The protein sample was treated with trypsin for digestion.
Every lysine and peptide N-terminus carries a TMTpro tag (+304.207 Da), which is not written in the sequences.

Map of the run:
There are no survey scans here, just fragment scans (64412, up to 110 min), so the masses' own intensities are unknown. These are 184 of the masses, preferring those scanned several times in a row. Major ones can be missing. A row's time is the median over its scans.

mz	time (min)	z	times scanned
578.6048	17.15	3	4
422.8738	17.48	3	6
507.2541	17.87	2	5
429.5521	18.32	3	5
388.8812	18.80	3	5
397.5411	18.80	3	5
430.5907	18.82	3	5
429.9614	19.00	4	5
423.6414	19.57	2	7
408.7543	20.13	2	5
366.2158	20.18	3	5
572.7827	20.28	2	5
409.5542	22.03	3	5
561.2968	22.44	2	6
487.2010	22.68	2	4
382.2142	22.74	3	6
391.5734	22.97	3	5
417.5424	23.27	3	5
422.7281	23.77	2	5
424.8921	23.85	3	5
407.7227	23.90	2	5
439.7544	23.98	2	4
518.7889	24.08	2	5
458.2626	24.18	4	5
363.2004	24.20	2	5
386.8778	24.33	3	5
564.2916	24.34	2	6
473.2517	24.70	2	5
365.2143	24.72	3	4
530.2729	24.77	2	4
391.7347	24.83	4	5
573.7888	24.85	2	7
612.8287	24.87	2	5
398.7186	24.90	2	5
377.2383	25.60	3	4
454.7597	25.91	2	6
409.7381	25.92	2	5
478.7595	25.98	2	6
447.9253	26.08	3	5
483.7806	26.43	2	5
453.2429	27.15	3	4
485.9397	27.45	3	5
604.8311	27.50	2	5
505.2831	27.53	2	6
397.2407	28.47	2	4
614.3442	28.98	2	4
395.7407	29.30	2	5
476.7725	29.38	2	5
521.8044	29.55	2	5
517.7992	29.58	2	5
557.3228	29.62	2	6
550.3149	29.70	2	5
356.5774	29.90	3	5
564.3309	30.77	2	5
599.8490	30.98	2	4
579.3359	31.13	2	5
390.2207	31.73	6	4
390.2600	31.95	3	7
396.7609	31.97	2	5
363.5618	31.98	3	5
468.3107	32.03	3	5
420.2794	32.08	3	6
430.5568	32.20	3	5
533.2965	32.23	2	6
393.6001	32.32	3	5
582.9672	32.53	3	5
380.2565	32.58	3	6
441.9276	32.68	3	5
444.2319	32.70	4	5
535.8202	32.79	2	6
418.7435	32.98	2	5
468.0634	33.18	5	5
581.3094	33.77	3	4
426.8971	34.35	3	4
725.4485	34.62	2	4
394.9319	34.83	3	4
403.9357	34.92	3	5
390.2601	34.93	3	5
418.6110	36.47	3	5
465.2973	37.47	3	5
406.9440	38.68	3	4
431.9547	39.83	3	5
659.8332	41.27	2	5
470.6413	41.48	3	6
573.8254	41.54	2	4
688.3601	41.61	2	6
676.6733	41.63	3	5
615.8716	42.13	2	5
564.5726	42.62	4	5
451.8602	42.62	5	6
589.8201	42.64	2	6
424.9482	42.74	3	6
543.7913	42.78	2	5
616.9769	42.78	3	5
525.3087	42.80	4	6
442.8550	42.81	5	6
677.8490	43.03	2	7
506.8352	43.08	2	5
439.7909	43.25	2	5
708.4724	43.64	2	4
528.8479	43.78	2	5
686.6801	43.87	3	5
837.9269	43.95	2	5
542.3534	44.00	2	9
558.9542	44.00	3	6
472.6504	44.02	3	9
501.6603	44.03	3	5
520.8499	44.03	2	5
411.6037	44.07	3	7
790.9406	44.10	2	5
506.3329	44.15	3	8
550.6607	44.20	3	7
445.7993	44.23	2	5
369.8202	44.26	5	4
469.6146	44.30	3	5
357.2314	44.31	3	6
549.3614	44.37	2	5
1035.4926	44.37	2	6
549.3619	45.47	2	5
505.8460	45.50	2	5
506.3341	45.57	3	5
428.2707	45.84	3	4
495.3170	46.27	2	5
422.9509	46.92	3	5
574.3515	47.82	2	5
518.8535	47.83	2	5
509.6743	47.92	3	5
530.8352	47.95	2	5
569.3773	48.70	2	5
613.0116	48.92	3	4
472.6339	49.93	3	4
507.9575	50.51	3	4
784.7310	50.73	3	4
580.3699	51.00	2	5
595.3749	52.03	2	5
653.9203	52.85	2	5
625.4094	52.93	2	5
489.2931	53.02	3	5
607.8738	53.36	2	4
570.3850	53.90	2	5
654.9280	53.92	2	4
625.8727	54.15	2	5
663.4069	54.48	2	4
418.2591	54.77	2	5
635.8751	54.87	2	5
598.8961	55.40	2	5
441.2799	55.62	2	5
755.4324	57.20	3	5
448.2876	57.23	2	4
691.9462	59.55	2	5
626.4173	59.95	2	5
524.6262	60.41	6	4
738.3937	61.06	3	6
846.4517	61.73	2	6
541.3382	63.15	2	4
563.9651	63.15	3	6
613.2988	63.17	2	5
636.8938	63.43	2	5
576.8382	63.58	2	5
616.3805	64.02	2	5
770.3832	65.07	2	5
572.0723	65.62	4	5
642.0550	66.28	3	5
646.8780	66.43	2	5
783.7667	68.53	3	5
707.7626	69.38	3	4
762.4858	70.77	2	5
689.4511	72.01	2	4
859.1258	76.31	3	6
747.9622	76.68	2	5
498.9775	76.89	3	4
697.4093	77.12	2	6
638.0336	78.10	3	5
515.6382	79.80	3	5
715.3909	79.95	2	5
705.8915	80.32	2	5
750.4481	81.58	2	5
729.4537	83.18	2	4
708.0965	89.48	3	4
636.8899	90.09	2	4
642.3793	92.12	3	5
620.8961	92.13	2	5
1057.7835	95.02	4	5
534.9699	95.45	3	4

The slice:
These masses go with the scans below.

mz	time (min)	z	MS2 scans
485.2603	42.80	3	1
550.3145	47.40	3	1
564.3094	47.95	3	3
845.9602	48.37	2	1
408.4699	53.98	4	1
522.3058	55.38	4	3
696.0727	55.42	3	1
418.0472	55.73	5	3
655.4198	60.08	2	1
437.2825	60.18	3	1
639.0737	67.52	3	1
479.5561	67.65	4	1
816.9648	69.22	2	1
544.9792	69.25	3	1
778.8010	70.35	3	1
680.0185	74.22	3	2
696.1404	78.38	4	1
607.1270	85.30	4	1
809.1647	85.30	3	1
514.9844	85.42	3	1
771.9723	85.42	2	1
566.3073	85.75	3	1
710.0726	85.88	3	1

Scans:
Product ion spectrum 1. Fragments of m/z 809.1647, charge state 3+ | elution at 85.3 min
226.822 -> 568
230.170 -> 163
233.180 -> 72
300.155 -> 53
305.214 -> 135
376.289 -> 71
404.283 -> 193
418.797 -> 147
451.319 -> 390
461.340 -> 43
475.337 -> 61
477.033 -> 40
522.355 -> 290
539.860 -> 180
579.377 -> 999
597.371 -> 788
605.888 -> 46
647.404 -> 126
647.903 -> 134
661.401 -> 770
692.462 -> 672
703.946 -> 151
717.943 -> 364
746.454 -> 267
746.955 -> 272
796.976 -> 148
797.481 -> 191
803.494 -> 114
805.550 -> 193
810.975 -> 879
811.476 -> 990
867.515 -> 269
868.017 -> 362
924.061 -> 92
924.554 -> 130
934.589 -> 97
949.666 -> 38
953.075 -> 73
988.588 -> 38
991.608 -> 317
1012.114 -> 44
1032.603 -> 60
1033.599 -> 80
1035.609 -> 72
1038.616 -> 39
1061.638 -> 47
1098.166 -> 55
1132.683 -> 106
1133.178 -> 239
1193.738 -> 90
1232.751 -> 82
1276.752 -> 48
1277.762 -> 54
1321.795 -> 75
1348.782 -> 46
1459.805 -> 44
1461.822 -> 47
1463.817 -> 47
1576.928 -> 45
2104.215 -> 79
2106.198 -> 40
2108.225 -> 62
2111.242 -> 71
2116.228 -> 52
Ion assignments:
451.319 → y1 +K
522.355 → y2 +A
579.377 → y3 +G
692.462 → y4 +L
805.550 → y5 +I
934.589 → y6 +E
991.608 → y7 +G
1232.751 → y9 +QI
404.283 → b1 +V
418.797 → b2++ +K
949.666 → b3 +I
475.337 → b3++
539.860 → b4++ +E
1193.738 → b5 +D
597.371 → b5++
1321.795 → b6 +Q
661.401 → b6++
717.943 → b7++ +I
746.454 → b8++ +G
810.975 → b9++ +E
867.515 → b10++ +I
924.061 → b11++ +L
1459.805 → y11-NH3
376.289 → a1
803.494 → parent-NH3+++
300.155 → internal IGE
305.214 → tag ion
746.955 → b8++ isotope
811.476 → b9++ isotope
868.017 → b10++ isotope
924.554 → b11++ isotope
Candidate sequences:
  VKIEDQIGEILGAK, 0.99

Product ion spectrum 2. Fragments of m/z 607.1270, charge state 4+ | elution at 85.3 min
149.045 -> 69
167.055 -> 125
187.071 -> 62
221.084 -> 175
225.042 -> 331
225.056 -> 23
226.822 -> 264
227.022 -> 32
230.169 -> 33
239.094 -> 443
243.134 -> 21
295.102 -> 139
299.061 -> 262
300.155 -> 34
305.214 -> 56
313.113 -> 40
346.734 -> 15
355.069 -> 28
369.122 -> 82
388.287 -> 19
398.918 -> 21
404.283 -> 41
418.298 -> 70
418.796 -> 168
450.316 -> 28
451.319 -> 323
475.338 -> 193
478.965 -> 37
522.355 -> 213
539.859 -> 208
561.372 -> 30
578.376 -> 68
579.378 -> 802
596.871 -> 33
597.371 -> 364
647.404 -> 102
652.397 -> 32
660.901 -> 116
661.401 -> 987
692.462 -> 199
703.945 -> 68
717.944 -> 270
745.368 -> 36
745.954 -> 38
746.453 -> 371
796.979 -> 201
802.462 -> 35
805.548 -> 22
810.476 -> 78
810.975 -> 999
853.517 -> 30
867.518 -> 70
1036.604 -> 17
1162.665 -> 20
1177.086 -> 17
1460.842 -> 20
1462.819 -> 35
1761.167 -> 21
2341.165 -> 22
The same neutral mass as scan 1, at another charge and at about the same time. The peaks in common include scan 1's b8++, b9++, b10++, y1, y2, y3, y4 and y5.
Ion assignments:
451.319 → y1 +K
522.355 → y2 +A
579.378 → y3 +G
692.462 → y4 +L
346.734 → y4++
805.548 → y5 +I
404.283 → b1 +V
418.796 → b2++ +K
475.338 → b3++ +I
539.859 → b4++ +E
597.371 → b5++ +D
661.401 → b6++ +Q
717.944 → b7++ +I
746.453 → b8++ +G
810.975 → b9++ +E
867.518 → b10++ +I
652.397 → b6-H2O++
802.462 → b9-NH3++
187.071 → internal GE
243.134 → internal IE
300.155 → internal IGE
305.214 → tag ion
Candidate sequences:
  VKIEDQIGEILGAK, 0.99

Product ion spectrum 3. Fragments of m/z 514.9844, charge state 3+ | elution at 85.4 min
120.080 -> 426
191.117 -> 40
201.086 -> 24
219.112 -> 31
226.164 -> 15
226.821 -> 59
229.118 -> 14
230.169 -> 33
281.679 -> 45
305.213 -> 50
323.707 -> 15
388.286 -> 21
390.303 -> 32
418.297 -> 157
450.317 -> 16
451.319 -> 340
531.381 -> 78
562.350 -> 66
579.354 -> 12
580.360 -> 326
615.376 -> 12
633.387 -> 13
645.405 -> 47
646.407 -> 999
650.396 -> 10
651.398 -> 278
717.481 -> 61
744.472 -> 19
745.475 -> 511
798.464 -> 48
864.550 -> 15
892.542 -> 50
Ion assignments:
451.319 → y1 +K
226.164 → y1++
580.360 → y2 +E
651.398 → y3 +A
798.464 → y4 +F
418.297 → b1 +L
531.381 → b2 +I
646.407 → b3 +D
745.475 → b4 +V
892.542 → b5 +F
562.350 → y2-H2O
281.679 → y2-H2O++
633.387 → y3-H2O
390.303 → a1
717.481 → a4
864.550 → a5
191.117 → internal FA-CO
201.086 → internal AE
219.112 → internal FA
229.118 → internal ID
120.080 → F immonium
305.213 → tag ion
Candidate sequences:
  LIDVFAEK, 0.99

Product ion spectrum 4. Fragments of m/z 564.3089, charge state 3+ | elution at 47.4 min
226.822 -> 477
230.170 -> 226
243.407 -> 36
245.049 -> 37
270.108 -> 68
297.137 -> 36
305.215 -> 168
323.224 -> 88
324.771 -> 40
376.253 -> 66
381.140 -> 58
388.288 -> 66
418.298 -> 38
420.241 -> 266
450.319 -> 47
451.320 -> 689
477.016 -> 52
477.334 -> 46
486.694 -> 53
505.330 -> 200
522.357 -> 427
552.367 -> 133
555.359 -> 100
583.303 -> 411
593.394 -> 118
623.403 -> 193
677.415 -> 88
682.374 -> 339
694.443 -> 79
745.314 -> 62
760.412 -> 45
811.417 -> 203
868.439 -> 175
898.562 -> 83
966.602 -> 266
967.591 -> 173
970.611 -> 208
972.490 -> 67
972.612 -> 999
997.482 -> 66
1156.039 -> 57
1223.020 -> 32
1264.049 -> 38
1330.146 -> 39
Ion assignments:
451.320 → y1 +K
522.357 → y2 +A
593.394 → y3 +A
694.443 → y4 +T
420.241 → b1 +D
583.303 → b2 +Y
682.374 → b3 +V
811.417 → b4 +E
868.439 → b5 +G
997.482 → b6 +E
505.330 → y2-NH3
677.415 → y4-NH3
305.215 → tag ion
Candidate sequences:
  DYVEGETAAK, 0.99

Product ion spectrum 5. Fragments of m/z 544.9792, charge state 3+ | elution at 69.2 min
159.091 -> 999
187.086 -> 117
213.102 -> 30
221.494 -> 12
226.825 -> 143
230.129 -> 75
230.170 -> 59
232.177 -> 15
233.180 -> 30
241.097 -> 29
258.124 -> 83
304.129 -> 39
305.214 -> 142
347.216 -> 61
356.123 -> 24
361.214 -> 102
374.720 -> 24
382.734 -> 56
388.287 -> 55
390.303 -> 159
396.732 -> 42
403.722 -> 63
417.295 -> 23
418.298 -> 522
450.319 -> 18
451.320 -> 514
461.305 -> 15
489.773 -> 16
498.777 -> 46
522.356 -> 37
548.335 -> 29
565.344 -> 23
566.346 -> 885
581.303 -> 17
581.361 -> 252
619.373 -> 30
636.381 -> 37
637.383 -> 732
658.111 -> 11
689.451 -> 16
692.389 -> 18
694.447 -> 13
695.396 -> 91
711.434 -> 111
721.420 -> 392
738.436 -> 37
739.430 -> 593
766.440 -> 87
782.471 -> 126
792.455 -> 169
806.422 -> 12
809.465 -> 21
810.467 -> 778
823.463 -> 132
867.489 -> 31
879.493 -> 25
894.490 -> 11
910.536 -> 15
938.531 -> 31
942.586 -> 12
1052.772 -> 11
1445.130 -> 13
Ion assignments:
451.320 → y1 +K
566.346 → y2 +D
637.383 → y3 +A
823.463 → y4 +W
418.298 → b1 +I
581.361 → b2 +Y
739.430 → b4 +GT
810.467 → b5 +A
548.335 → y2-H2O
619.373 → y3-H2O
403.722 → y4-NH3++
721.420 → b4-H2O
792.455 → b5-H2O
390.303 → a1
711.434 → a4
782.471 → a5
230.129 → internal AW-CO
258.124 → internal AW
159.091 → W immonium
305.214 → tag ion
Candidate sequences:
  IYGTAWADK, 0.99

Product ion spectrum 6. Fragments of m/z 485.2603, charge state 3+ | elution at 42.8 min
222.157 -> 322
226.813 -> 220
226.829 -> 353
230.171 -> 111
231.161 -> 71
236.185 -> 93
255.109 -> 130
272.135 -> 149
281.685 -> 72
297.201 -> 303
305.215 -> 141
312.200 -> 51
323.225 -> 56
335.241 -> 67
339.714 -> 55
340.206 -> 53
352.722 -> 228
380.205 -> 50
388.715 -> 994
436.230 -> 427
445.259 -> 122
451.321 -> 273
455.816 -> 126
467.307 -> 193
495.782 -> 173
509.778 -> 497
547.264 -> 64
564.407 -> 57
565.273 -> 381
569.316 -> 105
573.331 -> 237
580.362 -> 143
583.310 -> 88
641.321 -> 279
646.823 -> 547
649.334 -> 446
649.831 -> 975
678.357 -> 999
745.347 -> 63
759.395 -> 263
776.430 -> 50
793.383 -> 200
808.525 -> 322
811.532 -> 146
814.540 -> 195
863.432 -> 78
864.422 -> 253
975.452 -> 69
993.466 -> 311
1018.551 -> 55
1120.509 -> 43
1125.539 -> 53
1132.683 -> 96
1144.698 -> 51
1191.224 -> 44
Ion assignments:
436.230 → y3 +FNR
565.273 → y4 +E
678.357 → y5 +I
793.383 → y6 +D
864.422 → y7 +A
993.466 → y8 +E
231.161 → b1++ +R
776.430 → b4 +EAD
388.715 → b4++
445.259 → b5++ +I
1018.551 → b6 +E
509.778 → b6++
583.310 → b7++ +F
272.135 → y2-NH3
547.264 → y4-H2O
975.452 → y8-H2O
573.331 → b2-NH3
759.395 → b4-NH3
380.205 → b4-NH3++
305.215 → tag ion
Candidate sequences:
  READIEFNR, 0.99

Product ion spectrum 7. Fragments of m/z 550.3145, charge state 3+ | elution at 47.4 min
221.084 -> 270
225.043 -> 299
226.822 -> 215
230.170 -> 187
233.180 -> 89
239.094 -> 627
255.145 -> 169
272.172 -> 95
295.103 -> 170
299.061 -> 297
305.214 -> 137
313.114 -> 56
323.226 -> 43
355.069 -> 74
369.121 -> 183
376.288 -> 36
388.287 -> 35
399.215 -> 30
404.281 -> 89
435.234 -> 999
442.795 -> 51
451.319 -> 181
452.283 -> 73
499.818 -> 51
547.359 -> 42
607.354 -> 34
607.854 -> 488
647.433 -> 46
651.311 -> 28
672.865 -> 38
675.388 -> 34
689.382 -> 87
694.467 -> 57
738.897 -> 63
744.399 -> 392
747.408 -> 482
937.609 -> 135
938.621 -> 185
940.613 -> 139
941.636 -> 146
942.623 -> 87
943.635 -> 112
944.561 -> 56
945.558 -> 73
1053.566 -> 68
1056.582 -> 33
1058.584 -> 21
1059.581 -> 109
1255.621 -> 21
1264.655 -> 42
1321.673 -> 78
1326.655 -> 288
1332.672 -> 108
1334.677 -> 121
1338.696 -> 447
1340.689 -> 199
Ion assignments:
272.172 → y2 +PR
435.234 → y3 +Y
651.311 → y5 +TD
452.283 → b1 +F
442.795 → b2++ +K
499.818 → b3++ +N
607.854 → b5++ +TD
689.382 → b6++ +Y
255.145 → y2-NH3
305.214 → tag ion
Candidate sequences:
  FKNTDYPR, 0.95

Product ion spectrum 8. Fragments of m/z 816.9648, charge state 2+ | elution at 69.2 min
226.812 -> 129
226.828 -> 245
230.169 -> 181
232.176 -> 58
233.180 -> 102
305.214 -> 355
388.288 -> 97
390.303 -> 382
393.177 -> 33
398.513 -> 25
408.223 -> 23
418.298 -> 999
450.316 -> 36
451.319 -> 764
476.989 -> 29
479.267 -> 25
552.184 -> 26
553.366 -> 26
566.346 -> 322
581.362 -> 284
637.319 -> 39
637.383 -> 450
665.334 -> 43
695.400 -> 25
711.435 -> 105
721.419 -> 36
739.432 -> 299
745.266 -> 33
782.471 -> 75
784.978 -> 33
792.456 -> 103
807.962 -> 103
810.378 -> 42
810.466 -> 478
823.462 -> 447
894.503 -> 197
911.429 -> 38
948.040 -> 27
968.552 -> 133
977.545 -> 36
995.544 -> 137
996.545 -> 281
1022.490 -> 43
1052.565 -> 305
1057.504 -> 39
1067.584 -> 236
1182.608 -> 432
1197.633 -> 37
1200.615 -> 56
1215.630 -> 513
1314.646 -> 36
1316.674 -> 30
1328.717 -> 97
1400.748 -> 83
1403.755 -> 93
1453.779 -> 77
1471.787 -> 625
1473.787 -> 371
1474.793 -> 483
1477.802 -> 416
Same neutral mass as scan 5, at another charge and at about the same time. The peaks in common include that scan's b1, b2, b4, b5, y1, y2, y3 and y4.
Ion assignments:
451.319 → y1 +K
566.346 → y2 +D
637.383 → y3 +A
823.462 → y4 +W
894.503 → y5 +A
995.544 → y6 +T
1052.565 → y7 +G
1215.630 → y8 +Y
418.298 → b1 +I
581.362 → b2 +Y
739.432 → b4 +GT
810.466 → b5 +A
996.545 → b6 +W
1067.584 → b7 +A
1182.608 → b8 +D
721.419 → b4-H2O
792.456 → b5-H2O
390.303 → a1
553.366 → a2
711.435 → a4
782.471 → a5
968.552 → a6
807.962 → parent-H2O++
393.177 → internal YGTA
305.214 → tag ion
Candidate sequences:
  IYGTAWADK, 0.99

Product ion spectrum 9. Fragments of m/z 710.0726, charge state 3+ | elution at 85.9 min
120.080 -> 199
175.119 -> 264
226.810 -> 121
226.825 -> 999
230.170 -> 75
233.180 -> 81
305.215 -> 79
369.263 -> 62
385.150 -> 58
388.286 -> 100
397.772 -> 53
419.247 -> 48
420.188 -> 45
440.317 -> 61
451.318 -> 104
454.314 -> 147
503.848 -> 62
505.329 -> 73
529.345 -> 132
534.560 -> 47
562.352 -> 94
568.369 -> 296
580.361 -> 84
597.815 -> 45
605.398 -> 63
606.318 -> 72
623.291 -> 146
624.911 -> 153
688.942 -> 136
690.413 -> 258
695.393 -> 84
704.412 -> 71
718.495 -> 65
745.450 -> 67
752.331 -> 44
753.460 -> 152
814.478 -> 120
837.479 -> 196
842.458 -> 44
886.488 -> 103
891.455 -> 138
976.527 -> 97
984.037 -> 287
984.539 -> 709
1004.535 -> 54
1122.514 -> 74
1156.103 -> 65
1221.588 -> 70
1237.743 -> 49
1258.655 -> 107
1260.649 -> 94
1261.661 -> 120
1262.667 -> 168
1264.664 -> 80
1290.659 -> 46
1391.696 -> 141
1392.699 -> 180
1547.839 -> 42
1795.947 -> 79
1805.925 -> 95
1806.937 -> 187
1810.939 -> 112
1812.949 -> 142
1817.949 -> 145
Ion assignments:
175.119 → y1 +R
623.291 → y4 +WFD
752.331 → y5 +E
1122.514 → y8 +ELQ
1221.588 → y9 +V
1391.696 → y11 +GL
369.263 → b1++ +K
397.772 → b2++ +G
454.314 → b3++ +L
503.848 → b4++ +V
568.369 → b5++ +E
624.911 → b6++ +L
688.942 → b7++ +Q
753.460 → b8++ +E
420.188 → y3-NH3
120.080 → F immonium
305.215 → tag ion
1392.699 → y11 isotope
Candidate sequences:
  KGLVELQEWFDR, 0.99
Likely co-fragmented peptide: WDLGDIIGAR [z=2] - y5 529.345, b2 606.318, y8 814.478, b5 891.455, b6 1004.535

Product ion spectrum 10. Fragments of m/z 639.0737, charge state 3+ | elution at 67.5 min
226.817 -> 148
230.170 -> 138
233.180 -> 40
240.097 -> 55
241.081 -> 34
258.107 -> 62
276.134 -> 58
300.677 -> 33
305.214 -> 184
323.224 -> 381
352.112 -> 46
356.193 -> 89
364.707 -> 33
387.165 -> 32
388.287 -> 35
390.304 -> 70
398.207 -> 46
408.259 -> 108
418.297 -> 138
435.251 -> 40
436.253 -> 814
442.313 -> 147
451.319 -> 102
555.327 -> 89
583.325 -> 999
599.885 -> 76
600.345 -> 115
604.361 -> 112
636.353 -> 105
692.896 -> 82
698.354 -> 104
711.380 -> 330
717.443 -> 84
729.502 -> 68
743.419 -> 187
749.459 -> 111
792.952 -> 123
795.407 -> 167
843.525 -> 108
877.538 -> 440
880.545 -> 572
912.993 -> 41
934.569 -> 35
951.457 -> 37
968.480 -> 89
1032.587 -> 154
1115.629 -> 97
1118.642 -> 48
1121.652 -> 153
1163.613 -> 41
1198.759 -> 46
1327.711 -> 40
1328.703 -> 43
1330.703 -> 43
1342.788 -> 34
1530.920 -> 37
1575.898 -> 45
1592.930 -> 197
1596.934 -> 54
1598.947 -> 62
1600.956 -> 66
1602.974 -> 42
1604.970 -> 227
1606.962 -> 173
Ion assignments:
451.319 → y1 +K
442.313 → y2++ +K
1198.759 → y5 +SLD
599.885 → y5++
749.459 → y8++ +GEI
418.297 → b1 +L
604.361 → b3 +GE
717.443 → b4 +I
1032.587 → b7 +SLD
390.304 → a1
305.214 → tag ion
Candidate sequences:
  LGEISLDKK, 0.90

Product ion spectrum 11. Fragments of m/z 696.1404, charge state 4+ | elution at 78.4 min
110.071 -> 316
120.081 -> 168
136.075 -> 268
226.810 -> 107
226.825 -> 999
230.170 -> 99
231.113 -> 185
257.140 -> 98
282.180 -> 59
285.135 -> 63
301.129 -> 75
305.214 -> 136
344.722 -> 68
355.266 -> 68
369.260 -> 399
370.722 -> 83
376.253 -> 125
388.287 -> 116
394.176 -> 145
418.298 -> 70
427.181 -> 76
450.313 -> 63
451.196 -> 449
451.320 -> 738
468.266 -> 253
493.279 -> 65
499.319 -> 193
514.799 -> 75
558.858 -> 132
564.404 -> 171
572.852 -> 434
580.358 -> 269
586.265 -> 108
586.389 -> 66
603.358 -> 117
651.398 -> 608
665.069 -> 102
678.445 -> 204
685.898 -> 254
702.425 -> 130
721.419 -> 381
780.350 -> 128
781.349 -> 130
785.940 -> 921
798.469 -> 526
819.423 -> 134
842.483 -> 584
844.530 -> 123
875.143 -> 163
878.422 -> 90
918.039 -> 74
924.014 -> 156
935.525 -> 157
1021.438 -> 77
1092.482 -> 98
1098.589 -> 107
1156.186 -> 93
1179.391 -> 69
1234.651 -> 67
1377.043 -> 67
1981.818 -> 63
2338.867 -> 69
Ion assignments:
451.320 → y1 +K
580.358 → y2 +E
651.398 → y3 +A
798.469 → y4 +F
935.525 → y5 +H
468.266 → y5++
1098.589 → y6 +Y
819.423 → y11++
369.260 → b1++ +K
499.319 → b3++ +PY
572.852 → b4++ +F
685.898 → b6++ +PE
721.419 → b7++ +A
785.940 → b8++ +E
842.483 → b9++ +L
924.014 → b10++ +Y
257.140 → internal HF-CO
285.135 → internal HF
301.129 → internal YH
427.181 → internal PEAE
110.071 → H immonium
120.081 → F immonium
136.075 → Y immonium
305.214 → tag ion
Candidate sequences:
  KPYFPEAELYHFAEK, 0.99

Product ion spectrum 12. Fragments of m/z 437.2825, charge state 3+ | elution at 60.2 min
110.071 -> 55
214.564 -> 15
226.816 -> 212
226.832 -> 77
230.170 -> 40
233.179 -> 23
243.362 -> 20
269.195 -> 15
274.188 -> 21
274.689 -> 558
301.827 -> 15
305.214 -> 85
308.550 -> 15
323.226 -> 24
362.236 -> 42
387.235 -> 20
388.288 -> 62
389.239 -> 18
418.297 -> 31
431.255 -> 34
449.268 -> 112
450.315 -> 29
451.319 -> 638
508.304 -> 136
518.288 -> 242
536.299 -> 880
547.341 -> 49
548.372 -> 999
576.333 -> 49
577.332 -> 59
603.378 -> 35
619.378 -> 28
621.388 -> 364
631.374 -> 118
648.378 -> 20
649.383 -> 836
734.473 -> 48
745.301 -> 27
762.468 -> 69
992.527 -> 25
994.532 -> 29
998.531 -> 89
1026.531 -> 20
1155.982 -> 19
Ion assignments:
451.319 → y1 +K
548.372 → y2 +P
274.689 → y2++
362.236 → b1 +G
449.268 → b2 +S
536.299 → b3 +S
649.383 → b4 +L
762.468 → b5 +L
431.255 → b2-H2O
518.288 → b3-H2O
631.374 → b4-H2O
508.304 → a3
621.388 → a4
734.473 → a5
305.214 → tag ion
Candidate sequences:
  GSSLLPK, 0.95

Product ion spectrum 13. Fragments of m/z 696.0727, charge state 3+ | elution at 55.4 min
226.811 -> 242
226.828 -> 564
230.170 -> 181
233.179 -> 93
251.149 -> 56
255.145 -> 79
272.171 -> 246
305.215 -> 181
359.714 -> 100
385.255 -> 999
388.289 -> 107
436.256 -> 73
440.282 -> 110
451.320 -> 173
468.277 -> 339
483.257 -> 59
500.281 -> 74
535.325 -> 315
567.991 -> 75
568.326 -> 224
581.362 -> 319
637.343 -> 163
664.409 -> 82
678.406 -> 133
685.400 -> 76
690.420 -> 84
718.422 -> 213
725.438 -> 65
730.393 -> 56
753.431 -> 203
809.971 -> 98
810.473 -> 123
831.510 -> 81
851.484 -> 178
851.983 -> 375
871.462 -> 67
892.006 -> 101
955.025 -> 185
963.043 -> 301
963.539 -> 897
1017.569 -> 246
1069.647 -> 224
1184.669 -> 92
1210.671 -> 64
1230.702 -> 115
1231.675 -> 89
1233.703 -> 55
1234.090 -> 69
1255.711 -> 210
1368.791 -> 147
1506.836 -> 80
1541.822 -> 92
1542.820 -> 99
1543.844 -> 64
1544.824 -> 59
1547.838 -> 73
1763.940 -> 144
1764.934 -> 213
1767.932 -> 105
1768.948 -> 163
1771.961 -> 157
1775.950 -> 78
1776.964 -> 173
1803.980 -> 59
Ion assignments:
272.171 → y2 +PR
385.255 → y3 +L
500.281 → y4 +D
637.343 → y5 +H
1069.647 → y6 +K
535.325 → y6++
1184.669 → y7 +D
1255.711 → y8 +A
1368.791 → y9 +L
753.431 → y10++ +H
809.971 → y11++ +L
468.277 → b1 +Y
581.362 → b2 +L
718.422 → b3 +H
359.714 → b3++
831.510 → b4 +L
1017.569 → b6 +AD
725.438 → b7++ +K
851.484 → b9++ +HD
255.145 → y2-NH3
483.257 → y4-NH3
440.282 → a1
690.420 → a3
251.149 → internal LH
685.400 → internal DKH
305.215 → tag ion
810.473 → y11++ isotope
Candidate sequences:
  YLHLADKHDLPR, 0.99

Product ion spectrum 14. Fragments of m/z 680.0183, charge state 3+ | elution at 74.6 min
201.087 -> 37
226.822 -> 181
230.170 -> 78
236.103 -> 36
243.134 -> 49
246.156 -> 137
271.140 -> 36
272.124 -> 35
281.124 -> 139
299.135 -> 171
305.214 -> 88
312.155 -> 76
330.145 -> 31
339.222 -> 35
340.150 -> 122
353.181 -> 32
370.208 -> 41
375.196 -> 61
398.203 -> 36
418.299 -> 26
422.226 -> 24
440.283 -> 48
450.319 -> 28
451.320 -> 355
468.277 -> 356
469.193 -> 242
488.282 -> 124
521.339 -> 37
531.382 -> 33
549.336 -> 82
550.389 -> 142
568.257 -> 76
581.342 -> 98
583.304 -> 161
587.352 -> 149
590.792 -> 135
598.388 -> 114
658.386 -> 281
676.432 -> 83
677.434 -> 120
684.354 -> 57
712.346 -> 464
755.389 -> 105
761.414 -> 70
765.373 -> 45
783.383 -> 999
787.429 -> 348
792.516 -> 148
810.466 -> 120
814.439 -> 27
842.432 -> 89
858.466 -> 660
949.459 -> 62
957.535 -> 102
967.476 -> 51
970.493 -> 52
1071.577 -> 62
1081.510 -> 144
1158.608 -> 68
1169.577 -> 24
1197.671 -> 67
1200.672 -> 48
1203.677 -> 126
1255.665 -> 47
Ion assignments:
246.156 → y2 +AR
375.196 → y3 +E
488.282 → y4 +I
587.352 → y5 +V
658.386 → y6 +A
787.429 → y7 +Q[Deamidated]
858.466 → y8 +A
957.535 → y9 +V
1071.577 → y10 +N
1158.608 → y11 +S
1255.665 → y12 +P
468.277 → b1 +Y
583.304 → b2 +D
712.346 → b3 +E
783.383 → b4 +A
967.476 → b6 +PS
1081.510 → b7 +N
765.373 → b4-H2O
949.459 → b6-H2O
440.283 → a1
684.354 → a3
755.389 → a4
201.087 → internal EA
243.134 → internal IE
272.124 → internal AQ[Deamidated]A
281.124 → internal PSN-H2O
299.135 → internal PSN
398.203 → internal PSNV
305.214 → tag ion
Candidate sequences:
  YDEAPSNVAQ[Deamidated]AVIEAR, 0.99

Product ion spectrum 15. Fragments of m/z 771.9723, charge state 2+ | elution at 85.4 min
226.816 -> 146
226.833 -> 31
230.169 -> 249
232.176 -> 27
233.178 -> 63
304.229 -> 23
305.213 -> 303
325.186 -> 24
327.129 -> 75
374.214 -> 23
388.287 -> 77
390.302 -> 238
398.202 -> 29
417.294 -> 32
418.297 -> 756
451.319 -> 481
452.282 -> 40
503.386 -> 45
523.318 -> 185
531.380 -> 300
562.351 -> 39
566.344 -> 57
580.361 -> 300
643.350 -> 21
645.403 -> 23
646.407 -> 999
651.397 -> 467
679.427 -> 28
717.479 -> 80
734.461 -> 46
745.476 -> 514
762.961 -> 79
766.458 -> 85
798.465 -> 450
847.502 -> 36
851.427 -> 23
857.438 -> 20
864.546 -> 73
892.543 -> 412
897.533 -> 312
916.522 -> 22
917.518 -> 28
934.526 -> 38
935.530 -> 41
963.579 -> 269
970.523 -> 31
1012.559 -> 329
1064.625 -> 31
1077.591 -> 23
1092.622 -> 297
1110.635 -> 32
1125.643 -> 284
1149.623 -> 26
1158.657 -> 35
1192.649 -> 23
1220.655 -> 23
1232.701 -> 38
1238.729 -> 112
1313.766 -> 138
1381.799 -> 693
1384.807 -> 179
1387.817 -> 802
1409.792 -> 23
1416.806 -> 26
The same neutral mass as scan 3, at another charge and at about the same time. The peaks in common include scan 3's b2, b3, b4, b5, y1, y2, y3 and y4.
Ion assignments:
451.319 → y1 +K
580.361 → y2 +E
651.397 → y3 +A
798.465 → y4 +F
897.533 → y5 +V
1012.559 → y6 +D
1125.643 → y7 +I
418.297 → b1 +L
531.380 → b2 +I
646.407 → b3 +D
745.476 → b4 +V
892.543 → b5 +F
963.579 → b6 +A
1092.622 → b7 +E
562.351 → y2-H2O
390.302 → a1
503.386 → a2
717.479 → a4
864.546 → a5
1064.625 → a7
762.961 → parent-H2O++
305.213 → tag ion
Candidate sequences:
  LIDVFAEK, 0.99
Likely co-fragmented peptide: FAPLNSWPDNVSLDK [z=3] - b2 523.318, y2 566.344, y3 679.427, y4 766.458, b5 847.502, b6 934.526

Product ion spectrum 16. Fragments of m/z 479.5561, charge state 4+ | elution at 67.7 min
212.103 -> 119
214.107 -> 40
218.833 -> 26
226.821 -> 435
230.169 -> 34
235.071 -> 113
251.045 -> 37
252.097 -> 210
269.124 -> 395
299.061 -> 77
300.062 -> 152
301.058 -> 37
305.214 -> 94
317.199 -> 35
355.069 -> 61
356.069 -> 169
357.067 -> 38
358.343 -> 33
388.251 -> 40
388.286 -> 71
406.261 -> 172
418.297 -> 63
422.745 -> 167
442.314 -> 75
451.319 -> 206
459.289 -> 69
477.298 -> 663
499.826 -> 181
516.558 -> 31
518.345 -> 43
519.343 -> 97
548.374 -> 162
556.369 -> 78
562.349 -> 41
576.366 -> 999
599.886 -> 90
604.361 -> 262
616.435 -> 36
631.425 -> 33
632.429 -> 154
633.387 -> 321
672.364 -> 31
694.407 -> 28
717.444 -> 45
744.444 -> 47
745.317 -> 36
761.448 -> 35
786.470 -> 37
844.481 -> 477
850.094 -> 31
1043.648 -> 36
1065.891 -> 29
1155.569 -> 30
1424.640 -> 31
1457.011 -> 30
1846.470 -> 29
Same neutral mass as scan 10, at another charge and at about the same time. The peaks in common include scan 10's b1, b3, b4, y1, y2++ and y5++.
Ion assignments:
451.319 → y1 +K
442.314 → y2++ +K
499.826 → y3++ +D
556.369 → y4++ +L
599.886 → y5++ +S
418.297 → b1 +L
604.361 → b3 +GE
717.444 → b4 +I
786.470 → b5-H2O
576.366 → a3
305.214 → tag ion
Candidate sequences:
  LGEISLDKK, 0.99

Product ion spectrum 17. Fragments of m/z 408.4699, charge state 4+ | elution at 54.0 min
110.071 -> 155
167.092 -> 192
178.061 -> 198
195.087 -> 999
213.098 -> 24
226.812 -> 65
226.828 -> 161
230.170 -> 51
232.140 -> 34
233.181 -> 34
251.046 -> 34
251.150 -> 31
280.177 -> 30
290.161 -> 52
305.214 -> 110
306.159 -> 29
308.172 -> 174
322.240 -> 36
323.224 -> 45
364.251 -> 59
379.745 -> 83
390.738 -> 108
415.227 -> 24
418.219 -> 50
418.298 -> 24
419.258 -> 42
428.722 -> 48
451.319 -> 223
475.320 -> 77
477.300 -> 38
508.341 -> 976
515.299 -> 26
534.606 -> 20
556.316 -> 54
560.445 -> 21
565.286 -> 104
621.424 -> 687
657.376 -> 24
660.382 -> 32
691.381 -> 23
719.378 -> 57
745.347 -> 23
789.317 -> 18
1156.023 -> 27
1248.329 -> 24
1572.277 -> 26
Ion assignments:
232.140 → y2 +GR
418.219 → y3 +W
565.286 → y4 +F
419.258 → b1 +N
556.316 → b2 +H
719.378 → b3 +Y
428.722 → b4++ +H
691.381 → a3
110.071 → H immonium
305.214 → tag ion
Candidate sequences:
  NHYHPIFWGR, 0.90

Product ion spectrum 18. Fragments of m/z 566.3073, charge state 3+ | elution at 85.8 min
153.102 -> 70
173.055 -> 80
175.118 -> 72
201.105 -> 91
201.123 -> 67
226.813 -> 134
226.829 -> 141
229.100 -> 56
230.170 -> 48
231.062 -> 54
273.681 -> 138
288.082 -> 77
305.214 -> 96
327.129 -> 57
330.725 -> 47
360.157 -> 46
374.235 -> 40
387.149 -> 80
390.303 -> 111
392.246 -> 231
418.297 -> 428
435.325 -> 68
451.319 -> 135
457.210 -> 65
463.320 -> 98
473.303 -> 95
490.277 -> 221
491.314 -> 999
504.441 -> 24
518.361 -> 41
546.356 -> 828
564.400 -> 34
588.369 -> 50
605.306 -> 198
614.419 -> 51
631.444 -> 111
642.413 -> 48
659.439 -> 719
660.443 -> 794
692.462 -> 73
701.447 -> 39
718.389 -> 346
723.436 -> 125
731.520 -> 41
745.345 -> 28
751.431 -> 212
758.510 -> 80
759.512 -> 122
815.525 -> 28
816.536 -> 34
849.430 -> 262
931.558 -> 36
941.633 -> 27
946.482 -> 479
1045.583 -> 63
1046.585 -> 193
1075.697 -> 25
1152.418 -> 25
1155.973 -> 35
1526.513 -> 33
Ion assignments:
175.118 → y1 +R
490.277 → y4 +MIA
605.306 → y5 +D
718.389 → y6 +L
849.430 → y7 +M
946.482 → y8 +P
392.246 → b1 +S
491.314 → b2 +V
588.369 → b3 +P
751.431 → b4 +Y
473.303 → b2-H2O
463.320 → a2
723.436 → a4
360.157 → internal MLD
457.210 → internal PMLD
305.214 → tag ion
Candidate sequences:
  SVPYPMLDMIAR, 0.99

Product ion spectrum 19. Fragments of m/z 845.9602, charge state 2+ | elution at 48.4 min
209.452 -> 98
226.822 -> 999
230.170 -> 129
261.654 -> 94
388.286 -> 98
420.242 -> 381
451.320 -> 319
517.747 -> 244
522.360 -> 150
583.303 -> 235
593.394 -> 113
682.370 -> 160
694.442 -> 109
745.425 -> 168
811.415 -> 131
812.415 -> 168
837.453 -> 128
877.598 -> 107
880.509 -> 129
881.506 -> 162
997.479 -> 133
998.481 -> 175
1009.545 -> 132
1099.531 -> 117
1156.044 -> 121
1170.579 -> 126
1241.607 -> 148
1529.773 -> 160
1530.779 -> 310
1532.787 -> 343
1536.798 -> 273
Same neutral mass as scan 4, in a different charge state. The peaks in common include scan 4's b2, b3, b4, b6, y1, y2, y3 and y4.
Ion assignments:
451.320 → y1 +K
522.360 → y2 +A
593.394 → y3 +A
694.442 → y4 +T
880.509 → y6 +GE
1009.545 → y7 +E
420.242 → b1 +D
583.303 → b2 +Y
682.370 → b3 +V
811.415 → b4 +E
997.479 → b6 +GE
837.453 → parent-NH3++
Candidate sequences:
  DYVEGETAAK, 0.99

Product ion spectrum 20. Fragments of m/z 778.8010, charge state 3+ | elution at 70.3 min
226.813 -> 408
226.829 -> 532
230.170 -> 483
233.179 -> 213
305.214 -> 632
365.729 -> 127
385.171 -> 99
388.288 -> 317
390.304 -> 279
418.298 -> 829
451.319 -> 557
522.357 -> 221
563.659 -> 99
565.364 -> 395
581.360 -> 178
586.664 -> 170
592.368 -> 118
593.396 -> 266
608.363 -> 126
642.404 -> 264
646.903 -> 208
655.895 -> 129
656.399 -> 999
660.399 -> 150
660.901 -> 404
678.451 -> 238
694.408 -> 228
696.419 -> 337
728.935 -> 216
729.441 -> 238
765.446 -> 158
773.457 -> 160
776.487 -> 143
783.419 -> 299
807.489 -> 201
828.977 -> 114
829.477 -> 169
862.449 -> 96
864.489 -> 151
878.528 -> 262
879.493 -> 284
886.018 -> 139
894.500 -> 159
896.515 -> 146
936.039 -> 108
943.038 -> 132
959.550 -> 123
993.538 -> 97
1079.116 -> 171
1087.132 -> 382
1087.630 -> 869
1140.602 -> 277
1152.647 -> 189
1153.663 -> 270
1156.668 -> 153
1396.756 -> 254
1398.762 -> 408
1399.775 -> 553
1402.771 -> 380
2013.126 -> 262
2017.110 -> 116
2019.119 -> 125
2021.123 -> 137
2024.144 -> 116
Ion assignments:
451.319 → y1 +K
565.364 → y2 +N
678.451 → y3 +L
807.489 → y4 +E
878.528 → y5 +A
776.487 → y8++ +KLQ
418.298 → b1 +L
581.360 → b2 +Y
783.419 → b4 +SD
608.363 → b5++ +K
728.935 → b7++ +LQ
828.977 → b9++ +AE
655.895 → b6-H2O++
656.399 → b6-NH3++
390.304 → a1
305.214 → tag ion
729.441 → b7++ isotope
829.477 → b9++ isotope
Candidate sequences:
  LYSDKLQAELNK, 0.99

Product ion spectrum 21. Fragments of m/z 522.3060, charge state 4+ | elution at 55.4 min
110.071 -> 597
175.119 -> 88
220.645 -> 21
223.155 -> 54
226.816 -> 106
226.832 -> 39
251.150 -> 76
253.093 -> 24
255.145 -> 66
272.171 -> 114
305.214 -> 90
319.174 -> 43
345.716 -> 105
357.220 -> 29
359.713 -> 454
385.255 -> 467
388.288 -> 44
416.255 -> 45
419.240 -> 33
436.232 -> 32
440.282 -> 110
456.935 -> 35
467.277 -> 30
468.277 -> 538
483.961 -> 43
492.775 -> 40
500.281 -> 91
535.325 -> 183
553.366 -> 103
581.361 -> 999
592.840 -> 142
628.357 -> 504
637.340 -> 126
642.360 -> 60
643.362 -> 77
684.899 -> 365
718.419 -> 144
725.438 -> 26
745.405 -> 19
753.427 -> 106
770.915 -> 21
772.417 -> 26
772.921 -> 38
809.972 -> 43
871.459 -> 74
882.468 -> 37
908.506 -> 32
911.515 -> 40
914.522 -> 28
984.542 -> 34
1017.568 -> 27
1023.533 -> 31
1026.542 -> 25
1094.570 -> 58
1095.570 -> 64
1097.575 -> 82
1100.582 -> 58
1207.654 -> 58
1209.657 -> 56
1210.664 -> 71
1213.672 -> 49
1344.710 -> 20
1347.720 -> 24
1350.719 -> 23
The same neutral mass as scan 13, at another charge and at about the same time. The peaks in common include that scan's b7++, y2, y3, y4, y5, y6++, y10++ and y11++.
Ion assignments:
175.119 → y1 +R
272.171 → y2 +P
385.255 → y3 +L
500.281 → y4 +D
637.340 → y5 +H
319.174 → y5++
535.325 → y6++ +K
357.220 → y6+++
592.840 → y7++ +D
628.357 → y8++ +A
419.240 → y8+++
684.899 → y9++ +L
456.935 → y9+++
753.427 → y10++ +H
809.972 → y11++ +L
468.277 → b1 +Y
581.361 → b2 +L
718.419 → b3 +H
359.713 → b3++
416.255 → b4++ +L
1017.568 → b6 +AD
725.438 → b7++ +K
483.961 → b7+++
255.145 → y2-NH3
440.282 → a1
553.366 → a2
223.155 → internal LH-CO
251.150 → internal LH
253.093 → internal HD
110.071 → H immonium
305.214 → tag ion
Candidate sequences:
  YLHLADKHDLPR, 0.99

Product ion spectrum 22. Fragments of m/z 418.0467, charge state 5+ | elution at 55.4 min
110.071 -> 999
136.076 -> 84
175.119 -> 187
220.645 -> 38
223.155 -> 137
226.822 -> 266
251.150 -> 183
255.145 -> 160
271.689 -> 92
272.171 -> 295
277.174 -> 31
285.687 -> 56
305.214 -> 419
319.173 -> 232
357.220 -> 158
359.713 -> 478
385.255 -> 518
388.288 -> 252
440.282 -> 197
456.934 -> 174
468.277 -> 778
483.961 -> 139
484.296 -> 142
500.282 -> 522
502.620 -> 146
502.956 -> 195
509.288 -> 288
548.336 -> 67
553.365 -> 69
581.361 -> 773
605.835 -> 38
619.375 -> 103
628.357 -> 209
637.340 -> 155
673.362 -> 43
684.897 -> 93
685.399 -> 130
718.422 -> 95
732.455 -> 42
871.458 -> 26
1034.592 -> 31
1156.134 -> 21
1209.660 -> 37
The same neutral mass as scan 13, in a different charge state and at about the same time. Shared peaks include that scan's b1, b2, b3, b3++, y2, y3, y4 and y5.
Ion assignments:
175.119 → y1 +R
272.171 → y2 +P
385.255 → y3 +L
500.282 → y4 +D
637.340 → y5 +H
319.173 → y5++
357.220 → y6+++ +K
628.357 → y8++ +AD
684.897 → y9++ +L
456.934 → y9+++
502.620 → y10+++ +H
468.277 → b1 +Y
581.361 → b2 +L
718.422 → b3 +H
359.713 → b3++
509.288 → b6++ +LAD
483.961 → b7+++ +K
255.145 → y2-NH3
440.282 → a1
553.365 → a2
223.155 → internal LH-CO
251.150 → internal LH
548.336 → internal DK
619.375 → internal ADK
685.399 → internal DKH
732.455 → internal LADK
110.071 → H immonium
136.076 → Y immonium
305.214 → tag ion
484.296 → b7+++ isotope
502.956 → y10+++ isotope
Candidate sequences:
  YLHLADKHDLPR, 0.99

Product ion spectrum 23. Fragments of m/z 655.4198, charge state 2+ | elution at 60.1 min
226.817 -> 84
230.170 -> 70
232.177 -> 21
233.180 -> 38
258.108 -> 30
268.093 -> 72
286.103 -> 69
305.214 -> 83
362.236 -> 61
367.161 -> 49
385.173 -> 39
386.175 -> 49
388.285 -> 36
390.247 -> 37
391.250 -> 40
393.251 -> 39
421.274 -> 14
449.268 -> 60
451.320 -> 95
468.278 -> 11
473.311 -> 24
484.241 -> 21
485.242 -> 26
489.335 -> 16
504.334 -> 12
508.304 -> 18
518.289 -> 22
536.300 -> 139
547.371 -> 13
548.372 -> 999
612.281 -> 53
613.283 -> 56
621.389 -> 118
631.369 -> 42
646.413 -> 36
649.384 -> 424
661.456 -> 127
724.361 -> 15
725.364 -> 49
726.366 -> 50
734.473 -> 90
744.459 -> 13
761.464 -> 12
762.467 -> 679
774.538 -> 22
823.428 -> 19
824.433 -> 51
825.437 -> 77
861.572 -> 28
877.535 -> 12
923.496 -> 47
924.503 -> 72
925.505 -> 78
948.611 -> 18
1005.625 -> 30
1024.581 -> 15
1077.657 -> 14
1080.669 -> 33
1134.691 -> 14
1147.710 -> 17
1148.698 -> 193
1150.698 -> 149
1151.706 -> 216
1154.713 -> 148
The same neutral mass as scan 12, in a different charge state and at about the same time. The peaks in common include scan 12's b1, b2, b3, b4, b5, y1 and y2.
Ion assignments:
451.320 → y1 +K
548.372 → y2 +P
661.456 → y3 +L
774.538 → y4 +L
861.572 → y5 +S
948.611 → y6 +S
362.236 → b1 +G
449.268 → b2 +S
536.300 → b3 +S
649.384 → b4 +L
762.467 → b5 +L
518.289 → b3-H2O
631.369 → b4-H2O
744.459 → b5-H2O
421.274 → a2
508.304 → a3
621.389 → a4
734.473 → a5
646.413 → parent-H2O++
305.214 → tag ion
Candidate sequences:
  GSSLLPK, 0.99

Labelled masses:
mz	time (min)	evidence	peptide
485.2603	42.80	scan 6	READIEFNR
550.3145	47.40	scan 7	FKNTDYPR
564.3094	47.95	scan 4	DYVEGETAAK
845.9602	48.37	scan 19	DYVEGETAAK
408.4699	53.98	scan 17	NHYHPIFWGR
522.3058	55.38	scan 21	YLHLADKHDLPR
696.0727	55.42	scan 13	YLHLADKHDLPR
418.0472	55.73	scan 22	YLHLADKHDLPR
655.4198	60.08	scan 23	GSSLLPK
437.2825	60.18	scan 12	GSSLLPK
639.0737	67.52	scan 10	LGEISLDKK
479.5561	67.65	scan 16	LGEISLDKK
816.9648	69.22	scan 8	IYGTAWADK
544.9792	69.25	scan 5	IYGTAWADK
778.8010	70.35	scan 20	LYSDKLQAELNK
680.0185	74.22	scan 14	YDEAPSNVAQ[Deamidated]AVIEAR
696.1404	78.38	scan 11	KPYFPEAELYHFAEK
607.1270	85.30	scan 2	VKIEDQIGEILGAK
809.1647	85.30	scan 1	VKIEDQIGEILGAK
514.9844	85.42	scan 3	LIDVFAEK
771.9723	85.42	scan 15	LIDVFAEK
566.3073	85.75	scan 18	SVPYPMLDMIAR
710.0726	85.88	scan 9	KGLVELQEWFDR